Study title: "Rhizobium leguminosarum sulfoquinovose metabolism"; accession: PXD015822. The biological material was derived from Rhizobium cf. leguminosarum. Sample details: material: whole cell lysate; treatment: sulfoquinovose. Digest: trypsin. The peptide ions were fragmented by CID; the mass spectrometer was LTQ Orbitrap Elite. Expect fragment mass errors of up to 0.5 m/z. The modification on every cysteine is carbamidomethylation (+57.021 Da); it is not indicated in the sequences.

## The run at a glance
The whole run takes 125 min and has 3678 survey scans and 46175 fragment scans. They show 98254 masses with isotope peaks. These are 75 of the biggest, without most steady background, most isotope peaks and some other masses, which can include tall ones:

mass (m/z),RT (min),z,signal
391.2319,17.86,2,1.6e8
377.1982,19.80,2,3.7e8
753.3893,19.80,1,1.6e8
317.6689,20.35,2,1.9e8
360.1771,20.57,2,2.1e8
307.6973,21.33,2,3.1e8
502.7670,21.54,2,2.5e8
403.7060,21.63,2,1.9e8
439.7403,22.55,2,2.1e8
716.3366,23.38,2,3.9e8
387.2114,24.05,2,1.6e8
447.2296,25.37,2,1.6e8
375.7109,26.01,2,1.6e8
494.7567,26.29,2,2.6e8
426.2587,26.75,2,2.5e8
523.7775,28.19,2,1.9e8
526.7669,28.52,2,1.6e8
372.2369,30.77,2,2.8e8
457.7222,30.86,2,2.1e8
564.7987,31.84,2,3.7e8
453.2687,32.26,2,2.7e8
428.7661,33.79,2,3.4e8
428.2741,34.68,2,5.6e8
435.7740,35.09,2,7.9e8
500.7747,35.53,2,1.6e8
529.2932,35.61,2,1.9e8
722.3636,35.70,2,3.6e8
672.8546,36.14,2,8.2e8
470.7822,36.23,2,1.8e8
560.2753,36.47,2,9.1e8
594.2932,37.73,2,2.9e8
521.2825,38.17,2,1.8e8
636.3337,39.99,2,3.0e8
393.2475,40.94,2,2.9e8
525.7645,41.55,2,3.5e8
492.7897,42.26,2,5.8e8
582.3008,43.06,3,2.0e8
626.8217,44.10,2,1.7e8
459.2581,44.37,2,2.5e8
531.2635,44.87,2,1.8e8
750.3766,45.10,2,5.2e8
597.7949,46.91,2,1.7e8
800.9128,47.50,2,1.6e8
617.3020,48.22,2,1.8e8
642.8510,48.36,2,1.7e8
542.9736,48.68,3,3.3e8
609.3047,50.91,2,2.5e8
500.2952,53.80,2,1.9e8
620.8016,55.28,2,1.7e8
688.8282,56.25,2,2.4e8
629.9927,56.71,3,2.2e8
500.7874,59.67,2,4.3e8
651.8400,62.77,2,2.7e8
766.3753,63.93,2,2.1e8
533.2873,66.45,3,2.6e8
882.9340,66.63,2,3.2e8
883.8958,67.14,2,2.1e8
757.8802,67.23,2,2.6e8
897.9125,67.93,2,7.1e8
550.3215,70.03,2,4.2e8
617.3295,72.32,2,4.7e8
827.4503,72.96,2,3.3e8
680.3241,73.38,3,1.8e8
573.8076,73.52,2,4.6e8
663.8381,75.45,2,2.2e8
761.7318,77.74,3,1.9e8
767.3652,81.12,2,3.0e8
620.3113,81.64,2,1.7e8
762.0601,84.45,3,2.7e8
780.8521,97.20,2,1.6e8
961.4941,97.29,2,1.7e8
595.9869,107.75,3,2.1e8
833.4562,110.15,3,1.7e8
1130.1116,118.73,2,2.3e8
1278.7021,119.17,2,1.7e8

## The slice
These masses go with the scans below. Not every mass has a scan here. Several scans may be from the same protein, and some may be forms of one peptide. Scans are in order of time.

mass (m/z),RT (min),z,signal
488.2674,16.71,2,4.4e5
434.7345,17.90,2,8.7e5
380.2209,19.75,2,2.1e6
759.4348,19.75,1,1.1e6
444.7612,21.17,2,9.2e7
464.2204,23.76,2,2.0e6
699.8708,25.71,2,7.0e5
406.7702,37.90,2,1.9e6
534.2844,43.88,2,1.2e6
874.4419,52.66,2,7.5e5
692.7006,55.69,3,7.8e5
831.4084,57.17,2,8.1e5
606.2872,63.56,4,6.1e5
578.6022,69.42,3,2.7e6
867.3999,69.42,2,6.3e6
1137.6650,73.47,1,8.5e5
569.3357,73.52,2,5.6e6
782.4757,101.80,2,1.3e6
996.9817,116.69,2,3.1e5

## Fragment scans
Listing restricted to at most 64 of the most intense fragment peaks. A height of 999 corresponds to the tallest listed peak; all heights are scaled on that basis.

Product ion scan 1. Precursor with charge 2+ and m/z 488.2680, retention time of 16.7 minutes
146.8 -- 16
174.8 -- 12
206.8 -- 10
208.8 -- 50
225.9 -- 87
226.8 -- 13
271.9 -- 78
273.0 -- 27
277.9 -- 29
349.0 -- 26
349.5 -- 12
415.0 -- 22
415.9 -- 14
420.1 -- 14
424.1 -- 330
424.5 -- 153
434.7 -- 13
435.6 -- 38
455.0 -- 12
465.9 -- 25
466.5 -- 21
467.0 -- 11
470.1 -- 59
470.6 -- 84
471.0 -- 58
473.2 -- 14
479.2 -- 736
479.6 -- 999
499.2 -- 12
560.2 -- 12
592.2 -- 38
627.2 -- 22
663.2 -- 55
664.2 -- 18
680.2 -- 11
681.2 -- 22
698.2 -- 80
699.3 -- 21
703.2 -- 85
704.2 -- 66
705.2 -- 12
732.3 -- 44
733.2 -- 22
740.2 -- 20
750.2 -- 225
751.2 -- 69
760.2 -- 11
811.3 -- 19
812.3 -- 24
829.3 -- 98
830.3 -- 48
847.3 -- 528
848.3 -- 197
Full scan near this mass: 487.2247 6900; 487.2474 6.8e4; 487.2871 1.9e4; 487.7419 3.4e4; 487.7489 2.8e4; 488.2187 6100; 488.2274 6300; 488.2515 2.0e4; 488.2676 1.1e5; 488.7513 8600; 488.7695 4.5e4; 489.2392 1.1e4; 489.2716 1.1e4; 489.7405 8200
Assigned peaks:
277.9,y2 +MK
349.0,y3 +A
420.1,y4 +A
592.2,y6 +TA
663.2,y7 +A
750.2,y8 +S
847.3,y9 +P
424.1,y9++
225.9,b2 +KP
627.2,b7
698.2,b8 +A
829.3,b9 +M
732.3,y8-H2O
681.2,b8-NH3
812.3,b9-NH3
479.6,precursor-H2O++
664.2,y7 isotope
699.3,b8 isotope
751.2,y8 isotope
848.3,y9 isotope
Ranked matches:
- KPSATAAAMK (99%)
From: NADH-quinone oxidoreductase subunit L (EHI47_26035, A0A444HRB7, Rhizobium leguminosarum)

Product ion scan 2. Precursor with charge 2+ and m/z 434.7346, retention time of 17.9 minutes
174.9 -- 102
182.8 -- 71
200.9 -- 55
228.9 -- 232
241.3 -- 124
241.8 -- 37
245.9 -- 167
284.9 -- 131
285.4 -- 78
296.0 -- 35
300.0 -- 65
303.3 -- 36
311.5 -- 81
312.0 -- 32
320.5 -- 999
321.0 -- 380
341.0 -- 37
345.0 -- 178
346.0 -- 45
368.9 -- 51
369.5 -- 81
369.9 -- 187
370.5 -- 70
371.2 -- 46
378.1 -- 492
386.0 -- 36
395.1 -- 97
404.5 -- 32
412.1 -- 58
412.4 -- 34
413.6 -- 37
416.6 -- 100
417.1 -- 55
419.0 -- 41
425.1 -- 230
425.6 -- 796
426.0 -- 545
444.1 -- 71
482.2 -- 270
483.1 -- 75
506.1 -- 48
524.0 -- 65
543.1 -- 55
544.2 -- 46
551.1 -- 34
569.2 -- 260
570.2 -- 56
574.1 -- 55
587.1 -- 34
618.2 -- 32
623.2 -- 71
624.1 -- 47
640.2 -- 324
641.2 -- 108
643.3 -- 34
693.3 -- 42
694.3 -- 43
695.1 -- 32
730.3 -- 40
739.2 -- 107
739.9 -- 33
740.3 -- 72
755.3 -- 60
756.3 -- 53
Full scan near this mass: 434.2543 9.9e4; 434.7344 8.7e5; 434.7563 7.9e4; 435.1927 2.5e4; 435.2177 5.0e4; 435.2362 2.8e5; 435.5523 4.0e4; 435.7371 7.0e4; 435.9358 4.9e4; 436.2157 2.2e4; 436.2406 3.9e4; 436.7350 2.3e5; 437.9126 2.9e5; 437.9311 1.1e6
Assigned peaks:
174.9,y1 +R
245.9,y2 +A
345.0,y3 +V
482.2,y4 +H
241.3,y4++
569.2,y5 +S
284.9,y5++
640.2,y6 +A
320.5,y6++
755.3,y7 +D
378.1,y7++
228.9,b2 +LD
300.0,b3 +A
524.0,b5 +SH
694.3,b7 +VA
551.1,y5-H2O
506.1,b5-H2O
425.6,precursor-H2O++
483.1,y4 isotope
570.2,y5 isotope
641.2,y6 isotope
Ranked matches:
- LDASHVAR (99%)
From: 3-oxoacyl-ACP reductase (A4A59_35945, A0A154ISA6, Rhizobium leguminosarum)

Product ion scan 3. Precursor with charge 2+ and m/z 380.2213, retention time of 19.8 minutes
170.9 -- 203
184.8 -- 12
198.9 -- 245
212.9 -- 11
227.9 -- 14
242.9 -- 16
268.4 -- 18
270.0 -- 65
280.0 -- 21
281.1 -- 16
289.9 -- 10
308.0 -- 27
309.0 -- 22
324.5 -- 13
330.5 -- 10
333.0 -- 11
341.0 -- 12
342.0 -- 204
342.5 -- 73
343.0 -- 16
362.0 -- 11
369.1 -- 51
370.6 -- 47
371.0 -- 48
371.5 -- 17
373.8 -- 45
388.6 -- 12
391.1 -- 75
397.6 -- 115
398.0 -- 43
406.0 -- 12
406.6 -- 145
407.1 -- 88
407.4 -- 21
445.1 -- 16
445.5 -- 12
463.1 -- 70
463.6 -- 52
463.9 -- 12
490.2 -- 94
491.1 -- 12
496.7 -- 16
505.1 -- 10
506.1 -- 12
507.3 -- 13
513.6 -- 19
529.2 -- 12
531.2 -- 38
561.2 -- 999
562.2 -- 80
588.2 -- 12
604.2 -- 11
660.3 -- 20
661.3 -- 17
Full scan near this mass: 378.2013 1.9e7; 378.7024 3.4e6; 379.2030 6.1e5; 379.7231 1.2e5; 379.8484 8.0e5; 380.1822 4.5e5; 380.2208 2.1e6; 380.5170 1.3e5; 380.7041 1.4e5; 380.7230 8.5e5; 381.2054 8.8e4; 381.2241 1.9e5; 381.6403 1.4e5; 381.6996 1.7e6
Assigned peaks:
391.1,y3 +TDR
490.2,y4 +V
561.2,y5 +A
660.3,y6 +V
198.9,b2 +VV
270.0,b3 +A
369.1,b4 +V
170.9,a2
491.1,y4 isotope
562.2,y5 isotope
Ranked matches:
- VVAVTDR (90%)
From: NADH-quinone oxidoreductase subunit L (EHI47_26035, A0A444HRB7, Rhizobium leguminosarum)

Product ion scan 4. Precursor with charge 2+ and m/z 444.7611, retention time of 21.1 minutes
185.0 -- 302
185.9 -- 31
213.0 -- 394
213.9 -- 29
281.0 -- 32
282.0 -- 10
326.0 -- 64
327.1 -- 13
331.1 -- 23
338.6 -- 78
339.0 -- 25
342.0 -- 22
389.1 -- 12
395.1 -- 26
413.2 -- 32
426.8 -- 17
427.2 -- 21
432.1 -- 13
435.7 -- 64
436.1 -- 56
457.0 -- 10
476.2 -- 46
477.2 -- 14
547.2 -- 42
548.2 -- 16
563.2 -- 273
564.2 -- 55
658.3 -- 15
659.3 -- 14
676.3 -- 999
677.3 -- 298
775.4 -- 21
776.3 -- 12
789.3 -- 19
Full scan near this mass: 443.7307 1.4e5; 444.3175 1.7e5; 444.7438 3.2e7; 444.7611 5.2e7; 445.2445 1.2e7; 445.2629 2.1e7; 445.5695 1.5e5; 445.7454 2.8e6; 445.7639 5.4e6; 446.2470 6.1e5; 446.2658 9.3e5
Assigned peaks: nothing assigned
Ranked matches: unidentified

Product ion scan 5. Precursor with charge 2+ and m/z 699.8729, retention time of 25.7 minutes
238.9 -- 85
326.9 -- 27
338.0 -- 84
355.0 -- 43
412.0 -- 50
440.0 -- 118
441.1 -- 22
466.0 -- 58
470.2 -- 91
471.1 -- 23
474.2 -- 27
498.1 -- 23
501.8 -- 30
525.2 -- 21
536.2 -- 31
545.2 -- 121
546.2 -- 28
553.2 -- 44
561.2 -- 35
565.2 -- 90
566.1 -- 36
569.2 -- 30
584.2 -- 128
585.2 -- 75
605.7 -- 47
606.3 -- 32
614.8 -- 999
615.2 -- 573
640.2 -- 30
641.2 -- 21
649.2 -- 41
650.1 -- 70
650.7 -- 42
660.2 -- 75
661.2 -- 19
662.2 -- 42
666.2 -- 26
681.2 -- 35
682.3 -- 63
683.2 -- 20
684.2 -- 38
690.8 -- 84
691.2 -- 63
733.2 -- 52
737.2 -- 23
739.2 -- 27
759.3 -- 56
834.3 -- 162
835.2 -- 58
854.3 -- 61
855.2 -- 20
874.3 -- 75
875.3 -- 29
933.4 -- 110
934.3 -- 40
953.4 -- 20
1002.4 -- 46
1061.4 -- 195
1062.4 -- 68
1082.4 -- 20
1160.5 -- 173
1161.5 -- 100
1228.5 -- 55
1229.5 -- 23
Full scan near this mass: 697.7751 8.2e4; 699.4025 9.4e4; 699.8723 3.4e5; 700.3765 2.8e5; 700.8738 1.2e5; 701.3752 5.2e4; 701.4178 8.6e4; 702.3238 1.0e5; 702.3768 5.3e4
Assigned peaks:
474.2,y4
561.2,y5 +S
662.2,y6 +T
733.2,y7 +A
834.3,y8 +T
933.4,y9 +V
1061.4,y10 +Q
1160.5,y11 +V
238.9,b2 +TH
338.0,b3 +V
466.0,b4 +Q
565.2,b5 +V
666.2,b6 +T
737.2,b7 +A
690.8,precursor-H2O++
566.1,b5 isotope
835.2,y8 isotope
934.3,y9 isotope
1062.4,y10 isotope
1161.5,y11 isotope
Ranked matches:
- THVQVTATSGLER (99%)
From: Cold-shock protein (ELI03_08545, A0A3S5A8U8, Rhizobium leguminosarum)

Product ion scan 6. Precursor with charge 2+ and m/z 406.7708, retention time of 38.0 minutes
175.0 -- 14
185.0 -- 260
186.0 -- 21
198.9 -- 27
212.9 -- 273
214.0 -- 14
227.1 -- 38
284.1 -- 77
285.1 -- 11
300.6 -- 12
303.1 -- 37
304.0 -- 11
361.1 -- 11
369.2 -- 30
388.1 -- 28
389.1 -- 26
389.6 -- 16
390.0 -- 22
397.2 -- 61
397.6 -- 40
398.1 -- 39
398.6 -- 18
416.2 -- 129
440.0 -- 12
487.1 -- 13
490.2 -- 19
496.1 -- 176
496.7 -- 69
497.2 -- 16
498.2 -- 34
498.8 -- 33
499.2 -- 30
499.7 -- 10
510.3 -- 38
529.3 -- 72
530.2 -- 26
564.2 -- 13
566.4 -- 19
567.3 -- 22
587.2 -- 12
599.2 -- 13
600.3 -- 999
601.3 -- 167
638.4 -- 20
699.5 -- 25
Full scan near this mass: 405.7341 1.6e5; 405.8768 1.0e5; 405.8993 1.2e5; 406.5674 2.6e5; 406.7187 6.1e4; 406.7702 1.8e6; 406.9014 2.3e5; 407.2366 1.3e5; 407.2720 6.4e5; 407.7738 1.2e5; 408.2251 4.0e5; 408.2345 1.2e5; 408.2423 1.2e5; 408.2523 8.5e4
Assigned peaks:
303.1,y2 +QR
416.2,y3 +I
529.3,y4 +L
600.3,y5 +A
699.5,y6 +V
212.9,b2 +IV
284.1,b3 +A
397.2,b4 +L
510.3,b5 +I
638.4,b6 +Q
185.0,a2
369.2,a4
530.2,y4 isotope
601.3,y5 isotope
Ranked matches:
- IVALIQR (99%)
From: Cold-shock protein (ELI03_08545, A0A3S5A8U8, Rhizobium leguminosarum)

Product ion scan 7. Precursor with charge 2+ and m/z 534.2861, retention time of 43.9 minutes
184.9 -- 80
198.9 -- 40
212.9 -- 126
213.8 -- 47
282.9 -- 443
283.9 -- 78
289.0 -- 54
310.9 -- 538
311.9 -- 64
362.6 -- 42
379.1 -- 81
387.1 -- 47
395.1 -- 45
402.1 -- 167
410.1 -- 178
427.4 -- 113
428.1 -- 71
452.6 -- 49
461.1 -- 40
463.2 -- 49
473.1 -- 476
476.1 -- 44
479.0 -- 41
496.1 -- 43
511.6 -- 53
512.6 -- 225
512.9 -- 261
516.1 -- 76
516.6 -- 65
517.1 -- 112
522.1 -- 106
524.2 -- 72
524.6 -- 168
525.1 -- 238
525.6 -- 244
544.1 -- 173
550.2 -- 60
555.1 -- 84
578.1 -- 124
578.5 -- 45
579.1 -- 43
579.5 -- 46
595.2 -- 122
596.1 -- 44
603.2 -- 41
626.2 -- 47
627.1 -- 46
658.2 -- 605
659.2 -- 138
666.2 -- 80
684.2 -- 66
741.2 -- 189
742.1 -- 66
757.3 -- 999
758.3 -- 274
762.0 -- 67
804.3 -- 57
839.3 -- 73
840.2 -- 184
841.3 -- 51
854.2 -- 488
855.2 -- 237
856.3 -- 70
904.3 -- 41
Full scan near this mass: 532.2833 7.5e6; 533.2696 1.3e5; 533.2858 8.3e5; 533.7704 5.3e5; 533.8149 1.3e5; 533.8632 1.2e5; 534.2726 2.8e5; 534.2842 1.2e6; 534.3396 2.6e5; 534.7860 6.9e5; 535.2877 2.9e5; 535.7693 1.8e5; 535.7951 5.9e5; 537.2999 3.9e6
Assigned peaks:
289.0,y2 +NR
402.1,y3 +L
473.1,y4 +A
544.1,y5 +A
658.2,y6 +N
757.3,y7 +V
379.1,y7++
904.3,y8 +F
452.6,y8++
310.9,b2 +YF
410.1,b3 +V
524.2,b4 +N
595.2,b5 +A
666.2,b6 +A
578.1,b5-NH3
282.9,a2
496.1,a4
525.1,precursor-H2O++
596.1,b5 isotope
659.2,y6 isotope
758.3,y7 isotope
Ranked matches:
- YFVNAALNR (99%)
From: Oligopeptide transporter permease (oppB, A0A154IAK9, Rhizobium leguminosarum)

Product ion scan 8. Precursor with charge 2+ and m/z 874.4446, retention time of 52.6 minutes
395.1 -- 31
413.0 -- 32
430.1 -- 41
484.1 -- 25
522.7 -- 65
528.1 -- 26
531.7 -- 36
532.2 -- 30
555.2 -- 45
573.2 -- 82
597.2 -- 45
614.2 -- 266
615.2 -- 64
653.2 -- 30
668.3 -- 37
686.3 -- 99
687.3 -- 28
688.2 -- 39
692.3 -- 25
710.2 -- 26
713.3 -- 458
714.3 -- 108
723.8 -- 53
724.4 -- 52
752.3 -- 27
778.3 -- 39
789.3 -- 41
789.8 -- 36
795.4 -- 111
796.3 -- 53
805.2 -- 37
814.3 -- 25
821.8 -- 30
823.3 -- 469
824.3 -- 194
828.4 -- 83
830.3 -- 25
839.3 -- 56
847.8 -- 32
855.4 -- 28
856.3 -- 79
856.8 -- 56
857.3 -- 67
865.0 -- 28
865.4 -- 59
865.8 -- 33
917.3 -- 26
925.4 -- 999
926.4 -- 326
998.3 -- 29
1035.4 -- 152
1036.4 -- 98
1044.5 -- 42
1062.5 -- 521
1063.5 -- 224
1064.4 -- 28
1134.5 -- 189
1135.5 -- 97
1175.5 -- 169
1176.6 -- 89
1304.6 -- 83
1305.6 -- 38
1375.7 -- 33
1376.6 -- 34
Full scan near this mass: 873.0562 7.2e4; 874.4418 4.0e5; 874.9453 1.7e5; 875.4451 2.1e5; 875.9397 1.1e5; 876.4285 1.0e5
Assigned peaks:
430.1,y4
614.2,y6 +PS
713.3,y7 +V
828.4,y8 +D
925.4,y9 +P
1062.5,y10 +H
531.7,y10++
1175.5,y11 +I
1304.6,y12 +E
1375.7,y13 +A
688.2,y13++
723.8,y14++ +A
789.3,y15++ +M
573.2,b6
686.3,b7 +I
823.3,b8 +H
1035.4,b10 +PD
1134.5,b11 +V
597.2,y6-NH3
1044.5,y10-H2O
555.2,b6-H2O
668.3,b7-H2O
795.4,a8
865.4,precursor-H2O++
615.2,y6 isotope
687.3,b7 isotope
714.3,y7 isotope
824.3,b8 isotope
926.4,y9 isotope
1036.4,b10 isotope
1063.5,y10 isotope
1135.5,b11 isotope
1176.6,y11 isotope
1305.6,y12 isotope
1376.6,y13 isotope
Ranked matches:
- GLMAAEIHPDVPSPASR (99%)
From: Cold-shock protein (ELI03_08545, A0A3S5A8U8, Rhizobium leguminosarum)

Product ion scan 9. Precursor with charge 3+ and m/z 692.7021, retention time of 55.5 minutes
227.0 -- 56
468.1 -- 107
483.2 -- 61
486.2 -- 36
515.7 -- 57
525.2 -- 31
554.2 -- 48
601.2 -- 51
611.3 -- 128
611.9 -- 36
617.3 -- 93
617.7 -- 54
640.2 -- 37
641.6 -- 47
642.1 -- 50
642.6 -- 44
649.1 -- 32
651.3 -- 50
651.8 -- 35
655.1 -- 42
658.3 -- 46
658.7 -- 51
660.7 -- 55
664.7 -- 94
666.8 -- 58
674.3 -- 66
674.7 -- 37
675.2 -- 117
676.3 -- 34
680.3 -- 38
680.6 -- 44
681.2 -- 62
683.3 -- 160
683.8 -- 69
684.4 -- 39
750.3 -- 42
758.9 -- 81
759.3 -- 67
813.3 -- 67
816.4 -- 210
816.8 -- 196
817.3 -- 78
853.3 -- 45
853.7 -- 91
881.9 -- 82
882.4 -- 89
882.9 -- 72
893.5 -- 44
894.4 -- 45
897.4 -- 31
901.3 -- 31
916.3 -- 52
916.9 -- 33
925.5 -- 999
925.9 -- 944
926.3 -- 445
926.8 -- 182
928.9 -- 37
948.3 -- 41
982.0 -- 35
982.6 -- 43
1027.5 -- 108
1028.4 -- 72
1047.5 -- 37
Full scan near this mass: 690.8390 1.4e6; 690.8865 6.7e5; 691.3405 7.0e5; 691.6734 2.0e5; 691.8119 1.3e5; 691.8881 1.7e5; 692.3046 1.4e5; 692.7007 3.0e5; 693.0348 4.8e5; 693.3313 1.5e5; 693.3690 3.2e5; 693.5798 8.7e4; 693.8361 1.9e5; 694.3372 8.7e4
Assigned peaks:
468.1,y4
758.9,y14++
816.4,y15++ +D
882.4,y16++ +M
925.5,y17++ +S
853.7,b16++
675.2,b13-H2O++
Ranked matches:
- ILSMDQSTAVHPSQLPPVR (99%)
From: Cold-shock protein (ELI03_08545, A0A3S5A8U8, Rhizobium leguminosarum)

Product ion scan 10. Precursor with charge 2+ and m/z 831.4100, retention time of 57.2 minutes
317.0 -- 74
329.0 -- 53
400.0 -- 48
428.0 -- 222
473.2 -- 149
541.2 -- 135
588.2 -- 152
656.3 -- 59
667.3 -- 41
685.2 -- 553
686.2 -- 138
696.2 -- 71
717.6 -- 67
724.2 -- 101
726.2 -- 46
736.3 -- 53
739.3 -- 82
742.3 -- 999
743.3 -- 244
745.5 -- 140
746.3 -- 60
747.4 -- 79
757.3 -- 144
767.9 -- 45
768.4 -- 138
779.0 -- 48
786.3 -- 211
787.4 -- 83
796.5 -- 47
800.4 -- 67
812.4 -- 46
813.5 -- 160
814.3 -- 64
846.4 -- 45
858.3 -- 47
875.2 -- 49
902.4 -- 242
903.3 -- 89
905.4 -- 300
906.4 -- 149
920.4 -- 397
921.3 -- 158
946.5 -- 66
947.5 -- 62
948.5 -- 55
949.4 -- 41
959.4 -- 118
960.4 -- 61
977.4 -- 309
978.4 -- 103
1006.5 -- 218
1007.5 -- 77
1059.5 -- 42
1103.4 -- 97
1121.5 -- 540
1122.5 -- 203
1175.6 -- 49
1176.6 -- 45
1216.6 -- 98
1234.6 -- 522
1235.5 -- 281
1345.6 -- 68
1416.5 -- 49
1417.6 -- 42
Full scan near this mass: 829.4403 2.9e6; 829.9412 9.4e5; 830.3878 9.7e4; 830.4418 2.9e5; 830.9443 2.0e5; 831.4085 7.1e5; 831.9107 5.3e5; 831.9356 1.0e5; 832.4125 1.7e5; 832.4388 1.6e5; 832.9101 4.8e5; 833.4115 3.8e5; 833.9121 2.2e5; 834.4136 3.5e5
Assigned peaks:
317.0,y3 +AAR
473.2,y5 +GV
588.2,y6 +N(+0.98)
685.2,y7 +P
742.3,y8 +G
905.4,y9 +Y
1006.5,y10 +T
1121.5,y11 +D
1234.6,y12 +I
745.5,y15++ +VGV
329.0,b4
428.0,b5 +V
541.2,b6 +I
656.3,b7 +D
757.3,b8 +T
920.4,b9 +Y
977.4,b10 +G
1345.6,b14
1416.5,b15 +A
1103.4,y11-H2O
1216.6,y12-H2O
736.3,y15-H2O++
739.3,b8-H2O
902.4,b9-H2O
959.4,b10-H2O
686.2,y7 isotope
743.3,y8 isotope
903.3,b9-H2O isotope
906.4,y9 isotope
921.3,b9 isotope
978.4,b10 isotope
1007.5,y10 isotope
1122.5,y11 isotope
1235.5,y12 isotope
1417.6,b15 isotope
Ranked matches:
- GDVGVIDTYGPN(+0.98)GVAAR (98%)
From: NADH-quinone oxidoreductase subunit L (EHI47_26035, A0A444HRB7, Rhizobium leguminosarum)

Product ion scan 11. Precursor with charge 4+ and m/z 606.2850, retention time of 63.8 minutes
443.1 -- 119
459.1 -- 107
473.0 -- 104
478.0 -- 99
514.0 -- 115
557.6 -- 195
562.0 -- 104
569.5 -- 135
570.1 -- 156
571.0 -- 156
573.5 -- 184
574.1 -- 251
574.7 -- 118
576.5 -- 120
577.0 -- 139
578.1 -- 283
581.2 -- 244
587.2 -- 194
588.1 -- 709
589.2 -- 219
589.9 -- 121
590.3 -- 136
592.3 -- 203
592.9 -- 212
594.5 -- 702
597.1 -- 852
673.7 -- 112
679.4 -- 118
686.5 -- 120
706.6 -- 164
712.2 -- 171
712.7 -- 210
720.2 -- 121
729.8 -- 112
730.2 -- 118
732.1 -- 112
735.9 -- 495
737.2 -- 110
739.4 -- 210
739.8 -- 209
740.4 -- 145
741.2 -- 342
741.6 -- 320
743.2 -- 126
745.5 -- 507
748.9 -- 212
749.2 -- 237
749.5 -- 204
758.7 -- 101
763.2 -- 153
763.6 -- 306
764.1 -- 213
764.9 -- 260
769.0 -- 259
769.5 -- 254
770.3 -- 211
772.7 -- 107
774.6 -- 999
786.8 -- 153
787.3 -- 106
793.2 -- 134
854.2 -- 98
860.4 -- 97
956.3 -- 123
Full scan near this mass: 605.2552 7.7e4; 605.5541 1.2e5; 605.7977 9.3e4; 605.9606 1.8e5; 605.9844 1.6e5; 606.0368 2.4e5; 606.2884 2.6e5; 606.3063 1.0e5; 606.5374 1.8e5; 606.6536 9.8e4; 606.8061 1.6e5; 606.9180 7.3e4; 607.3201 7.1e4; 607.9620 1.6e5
Assigned peaks: nothing assigned
Ranked matches: no peptide assigned

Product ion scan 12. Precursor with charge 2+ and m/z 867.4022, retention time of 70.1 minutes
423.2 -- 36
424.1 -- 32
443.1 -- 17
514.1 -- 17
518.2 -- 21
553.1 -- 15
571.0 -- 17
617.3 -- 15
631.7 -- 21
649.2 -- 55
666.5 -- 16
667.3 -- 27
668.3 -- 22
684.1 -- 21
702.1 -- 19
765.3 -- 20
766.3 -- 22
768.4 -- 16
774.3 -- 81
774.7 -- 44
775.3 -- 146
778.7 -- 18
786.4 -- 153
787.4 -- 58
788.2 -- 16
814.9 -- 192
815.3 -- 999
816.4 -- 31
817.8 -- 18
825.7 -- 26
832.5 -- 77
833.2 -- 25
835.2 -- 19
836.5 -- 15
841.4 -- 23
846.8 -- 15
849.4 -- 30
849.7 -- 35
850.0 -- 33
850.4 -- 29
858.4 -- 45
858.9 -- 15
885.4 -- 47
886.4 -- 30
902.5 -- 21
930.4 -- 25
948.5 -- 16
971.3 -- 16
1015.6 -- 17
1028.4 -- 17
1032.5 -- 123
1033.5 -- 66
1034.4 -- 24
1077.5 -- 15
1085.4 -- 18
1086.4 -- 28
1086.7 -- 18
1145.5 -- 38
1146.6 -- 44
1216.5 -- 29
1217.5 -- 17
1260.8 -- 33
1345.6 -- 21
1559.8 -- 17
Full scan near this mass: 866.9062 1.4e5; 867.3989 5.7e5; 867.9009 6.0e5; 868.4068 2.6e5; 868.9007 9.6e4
Assigned peaks:
518.2,y4
649.2,y5 +M
786.4,y6 +H
885.4,y7 +V
1032.5,y8 +F
1145.5,y9 +I
1260.8,y10 +D
774.3,y13++ +GTE
849.4,b8
1216.5,b11 +VHM
1345.6,b12 +E
684.1,b7-H2O
930.4,b9-H2O
858.4,precursor-H2O++
787.4,y6 isotope
886.4,y7 isotope
1033.5,y8 isotope
1217.5,b11 isotope
Ranked matches:
- GEGTEDIFVHMETLR (90%)
From: Cold-shock protein (ELI03_08545, A0A3S5A8U8, Rhizobium leguminosarum)

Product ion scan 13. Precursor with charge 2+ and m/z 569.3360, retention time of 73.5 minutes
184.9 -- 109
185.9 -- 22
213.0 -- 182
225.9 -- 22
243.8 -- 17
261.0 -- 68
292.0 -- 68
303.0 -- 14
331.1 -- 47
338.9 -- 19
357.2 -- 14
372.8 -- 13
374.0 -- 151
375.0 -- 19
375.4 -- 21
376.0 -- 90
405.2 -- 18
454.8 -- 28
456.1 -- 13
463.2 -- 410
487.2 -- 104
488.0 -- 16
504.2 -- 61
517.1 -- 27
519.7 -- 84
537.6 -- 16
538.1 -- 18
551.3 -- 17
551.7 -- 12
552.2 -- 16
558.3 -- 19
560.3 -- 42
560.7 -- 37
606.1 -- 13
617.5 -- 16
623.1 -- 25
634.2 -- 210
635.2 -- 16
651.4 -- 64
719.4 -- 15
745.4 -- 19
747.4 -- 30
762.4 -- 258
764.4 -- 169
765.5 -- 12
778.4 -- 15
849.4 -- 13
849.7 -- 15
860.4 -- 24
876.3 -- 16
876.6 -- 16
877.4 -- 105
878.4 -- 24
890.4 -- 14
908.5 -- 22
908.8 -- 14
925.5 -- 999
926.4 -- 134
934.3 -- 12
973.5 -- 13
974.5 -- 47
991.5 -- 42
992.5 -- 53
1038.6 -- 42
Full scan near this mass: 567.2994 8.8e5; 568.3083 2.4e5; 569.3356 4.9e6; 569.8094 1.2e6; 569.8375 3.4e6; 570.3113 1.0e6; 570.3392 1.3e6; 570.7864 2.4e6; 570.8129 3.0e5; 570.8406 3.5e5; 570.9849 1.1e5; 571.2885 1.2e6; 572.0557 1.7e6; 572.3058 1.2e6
Assigned peaks:
261.0,y2 +NK
374.0,y3 +L
487.2,y4 +L
762.4,y6 +QF
925.5,y7 +Y
463.2,y7++
1038.6,y8 +L
519.7,y8++
213.0,b2 +VL
376.0,b3 +Y
504.2,b4 +Q
651.4,b5 +F
764.4,b6 +L
877.4,b7 +L
991.5,b8 +N
908.5,y7-NH3
747.4,b6-NH3
860.4,b7-NH3
974.5,b8-NH3
184.9,a2
634.2,y5 or b5-NH3
560.3,precursor-H2O++
375.0,y3 isotope
488.0,y4 isotope
765.5,b6 isotope
878.4,b7 isotope
926.4,y7 isotope
Ranked matches:
- VLYQFLLNK (99%)
From: NADH-quinone oxidoreductase subunit L (EHI47_26035, A0A444HRB7, Rhizobium leguminosarum)

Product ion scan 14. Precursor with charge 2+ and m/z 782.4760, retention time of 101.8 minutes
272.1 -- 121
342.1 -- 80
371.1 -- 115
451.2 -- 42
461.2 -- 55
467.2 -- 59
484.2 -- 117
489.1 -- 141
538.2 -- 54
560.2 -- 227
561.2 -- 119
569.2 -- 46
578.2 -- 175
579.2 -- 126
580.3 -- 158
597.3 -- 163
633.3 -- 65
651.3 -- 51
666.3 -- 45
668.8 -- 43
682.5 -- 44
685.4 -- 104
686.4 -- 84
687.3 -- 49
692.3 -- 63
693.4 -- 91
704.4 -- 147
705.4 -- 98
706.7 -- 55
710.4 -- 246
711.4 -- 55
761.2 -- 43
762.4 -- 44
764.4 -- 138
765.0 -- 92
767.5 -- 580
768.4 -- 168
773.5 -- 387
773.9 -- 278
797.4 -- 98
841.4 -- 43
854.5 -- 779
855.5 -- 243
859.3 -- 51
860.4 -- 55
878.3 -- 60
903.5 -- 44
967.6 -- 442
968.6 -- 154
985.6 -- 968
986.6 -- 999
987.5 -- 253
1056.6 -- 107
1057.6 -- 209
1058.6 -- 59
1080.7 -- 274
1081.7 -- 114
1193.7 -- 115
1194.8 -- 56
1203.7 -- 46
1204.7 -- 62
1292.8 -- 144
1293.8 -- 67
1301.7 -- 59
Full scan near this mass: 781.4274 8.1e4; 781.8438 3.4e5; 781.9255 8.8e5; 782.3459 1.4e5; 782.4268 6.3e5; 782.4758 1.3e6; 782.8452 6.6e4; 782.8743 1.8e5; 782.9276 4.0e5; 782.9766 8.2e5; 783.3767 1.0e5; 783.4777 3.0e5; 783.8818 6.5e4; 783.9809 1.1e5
Assigned peaks:
272.1,y2 +PR
767.5,y7
854.5,y8 +S
967.6,y9 +L
1080.7,y10 +L
597.3,b5
710.4,b6 +L
797.4,b7 +S
1292.8,b12
467.2,b4-NH3
580.3,b5-NH3
692.3,b6-H2O
693.4,b6-NH3
682.5,a6
371.1,b3 or y3
484.2,b4 or y4
1193.7,y11 or b11
773.5,precursor-H2O++
711.4,b6 isotope
768.4,y7 isotope
855.5,y8 isotope
968.6,y9 isotope
1081.7,y10 isotope
1293.8,b12 isotope
Ranked matches:
- QELLLLSPSVLVPR (99%)
From: Glutathione S-transferase (ELH90_30960, A0A6P0DIL5, Rhizobium leguminosarum)

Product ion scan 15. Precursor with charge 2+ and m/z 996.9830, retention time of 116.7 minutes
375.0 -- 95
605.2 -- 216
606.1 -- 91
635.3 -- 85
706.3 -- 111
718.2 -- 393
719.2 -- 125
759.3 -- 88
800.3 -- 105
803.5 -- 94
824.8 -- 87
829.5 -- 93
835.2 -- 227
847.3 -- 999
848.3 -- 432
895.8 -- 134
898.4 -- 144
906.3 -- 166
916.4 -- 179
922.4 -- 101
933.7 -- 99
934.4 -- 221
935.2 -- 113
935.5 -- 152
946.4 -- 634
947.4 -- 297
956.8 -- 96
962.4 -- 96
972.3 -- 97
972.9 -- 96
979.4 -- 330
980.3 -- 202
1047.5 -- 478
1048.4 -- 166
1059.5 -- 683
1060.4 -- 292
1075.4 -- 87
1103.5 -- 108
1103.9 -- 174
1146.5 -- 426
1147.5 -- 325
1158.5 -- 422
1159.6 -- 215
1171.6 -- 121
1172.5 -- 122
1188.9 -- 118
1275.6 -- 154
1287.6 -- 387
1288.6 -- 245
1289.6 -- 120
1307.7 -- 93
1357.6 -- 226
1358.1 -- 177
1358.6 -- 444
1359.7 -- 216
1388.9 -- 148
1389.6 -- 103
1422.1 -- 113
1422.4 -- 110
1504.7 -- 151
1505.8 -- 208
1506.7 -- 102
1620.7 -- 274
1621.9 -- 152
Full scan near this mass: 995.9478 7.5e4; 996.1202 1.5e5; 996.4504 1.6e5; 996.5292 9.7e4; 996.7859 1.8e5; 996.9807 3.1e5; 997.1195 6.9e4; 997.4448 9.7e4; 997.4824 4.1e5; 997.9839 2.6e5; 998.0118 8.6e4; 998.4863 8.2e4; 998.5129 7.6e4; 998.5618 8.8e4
Assigned peaks:
375.0,y3 +EAR
605.2,y5 +DD
718.2,y6 +L
847.3,y7 +E
946.4,y8 +V
1059.5,y9 +L
1158.5,y10 +V
1287.6,y11 +E
1358.6,y12 +A
1505.8,y13 +F
1620.7,y14 +D
895.8,y16++ +GL
635.3,b6
706.3,b7 +A
835.2,b8 +E
934.4,b9 +V
1047.5,b10 +L
1146.5,b11 +V
1275.6,b12 +E
916.4,b9-H2O
906.3,a9
606.1,y5 isotope
719.2,y6 isotope
848.3,y7 isotope
947.4,y8 isotope
1048.4,b10 isotope
1060.4,y9 isotope
1147.5,b11 isotope
1159.6,y10 isotope
1288.6,y11 isotope
1359.7,y12 isotope
1506.7,y13 isotope
1621.9,y14 isotope
Ranked matches:
- MAGLDFAEVLVELDDEAR (99%)
From: Glutathione S-transferase (ELH90_30960, A0A6P0DIL5, Rhizobium leguminosarum)

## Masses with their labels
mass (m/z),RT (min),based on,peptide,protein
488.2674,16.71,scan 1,KPSATAAAMK,NADH-quinone oxidoreductase subunit L (A0A444HRB7)
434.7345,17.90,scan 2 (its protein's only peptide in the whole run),LDASHVAR,3-oxoacyl-ACP reductase (A0A154ISA6) (rests on one peptide)
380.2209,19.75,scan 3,VVAVTDR,NADH-quinone oxidoreductase subunit L (A0A444HRB7)
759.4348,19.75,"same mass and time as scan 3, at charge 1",VVAVTDR,NADH-quinone oxidoreductase subunit L (A0A444HRB7)
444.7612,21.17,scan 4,no label,-
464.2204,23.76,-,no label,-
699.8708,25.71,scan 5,THVQVTATSGLER,Cold-shock protein (A0A3S5A8U8)
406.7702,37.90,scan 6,IVALIQR,Cold-shock protein (A0A3S5A8U8)
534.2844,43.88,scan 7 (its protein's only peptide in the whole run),YFVNAALNR,oppB (rests on one peptide)
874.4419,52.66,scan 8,GLMAAEIHPDVPSPASR,Cold-shock protein (A0A3S5A8U8)
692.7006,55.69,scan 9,ILSMDQSTAVHPSQLPPVR,Cold-shock protein (A0A3S5A8U8)
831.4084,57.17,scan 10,GDVGVIDTYGPN(+0.98)GVAAR,NADH-quinone oxidoreductase subunit L (A0A444HRB7)
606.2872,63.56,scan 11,no label,-
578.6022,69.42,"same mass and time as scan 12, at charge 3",GEGTEDIFVHMETLR,Cold-shock protein (A0A3S5A8U8)
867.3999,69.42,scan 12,GEGTEDIFVHMETLR,Cold-shock protein (A0A3S5A8U8)
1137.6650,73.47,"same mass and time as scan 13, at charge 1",VLYQFLLNK,NADH-quinone oxidoreductase subunit L (A0A444HRB7)
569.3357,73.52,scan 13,VLYQFLLNK,NADH-quinone oxidoreductase subunit L (A0A444HRB7)
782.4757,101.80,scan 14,QELLLLSPSVLVPR,Glutathione S-transferase (A0A6P0DIL5)
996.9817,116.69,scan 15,MAGLDFAEVLVELDDEAR,Glutathione S-transferase (A0A6P0DIL5)

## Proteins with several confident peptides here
- Scans 1, 3, 10 and 13: 4 peptides of NADH-quinone oxidoreductase subunit L (EHI47_26035, A0A444HRB7, Rhizobium leguminosarum). These scans cover residues 162-171, 576-584 and 610-633 of its 666 residues.
- Scans 5, 6, 8, 9 and 12: 5 peptides of Cold-shock protein (ELI03_08545, A0A3S5A8U8, Rhizobium leguminosarum). These scans cover residues 72-78, 88-119, 137-151 and 174-190 of its 192 residues.
- Scans 14 and 15: 2 peptides of Glutathione S-transferase (ELH90_30960, A0A6P0DIL5, Rhizobium leguminosarum). These scans cover residues 26-57 of its 217 residues.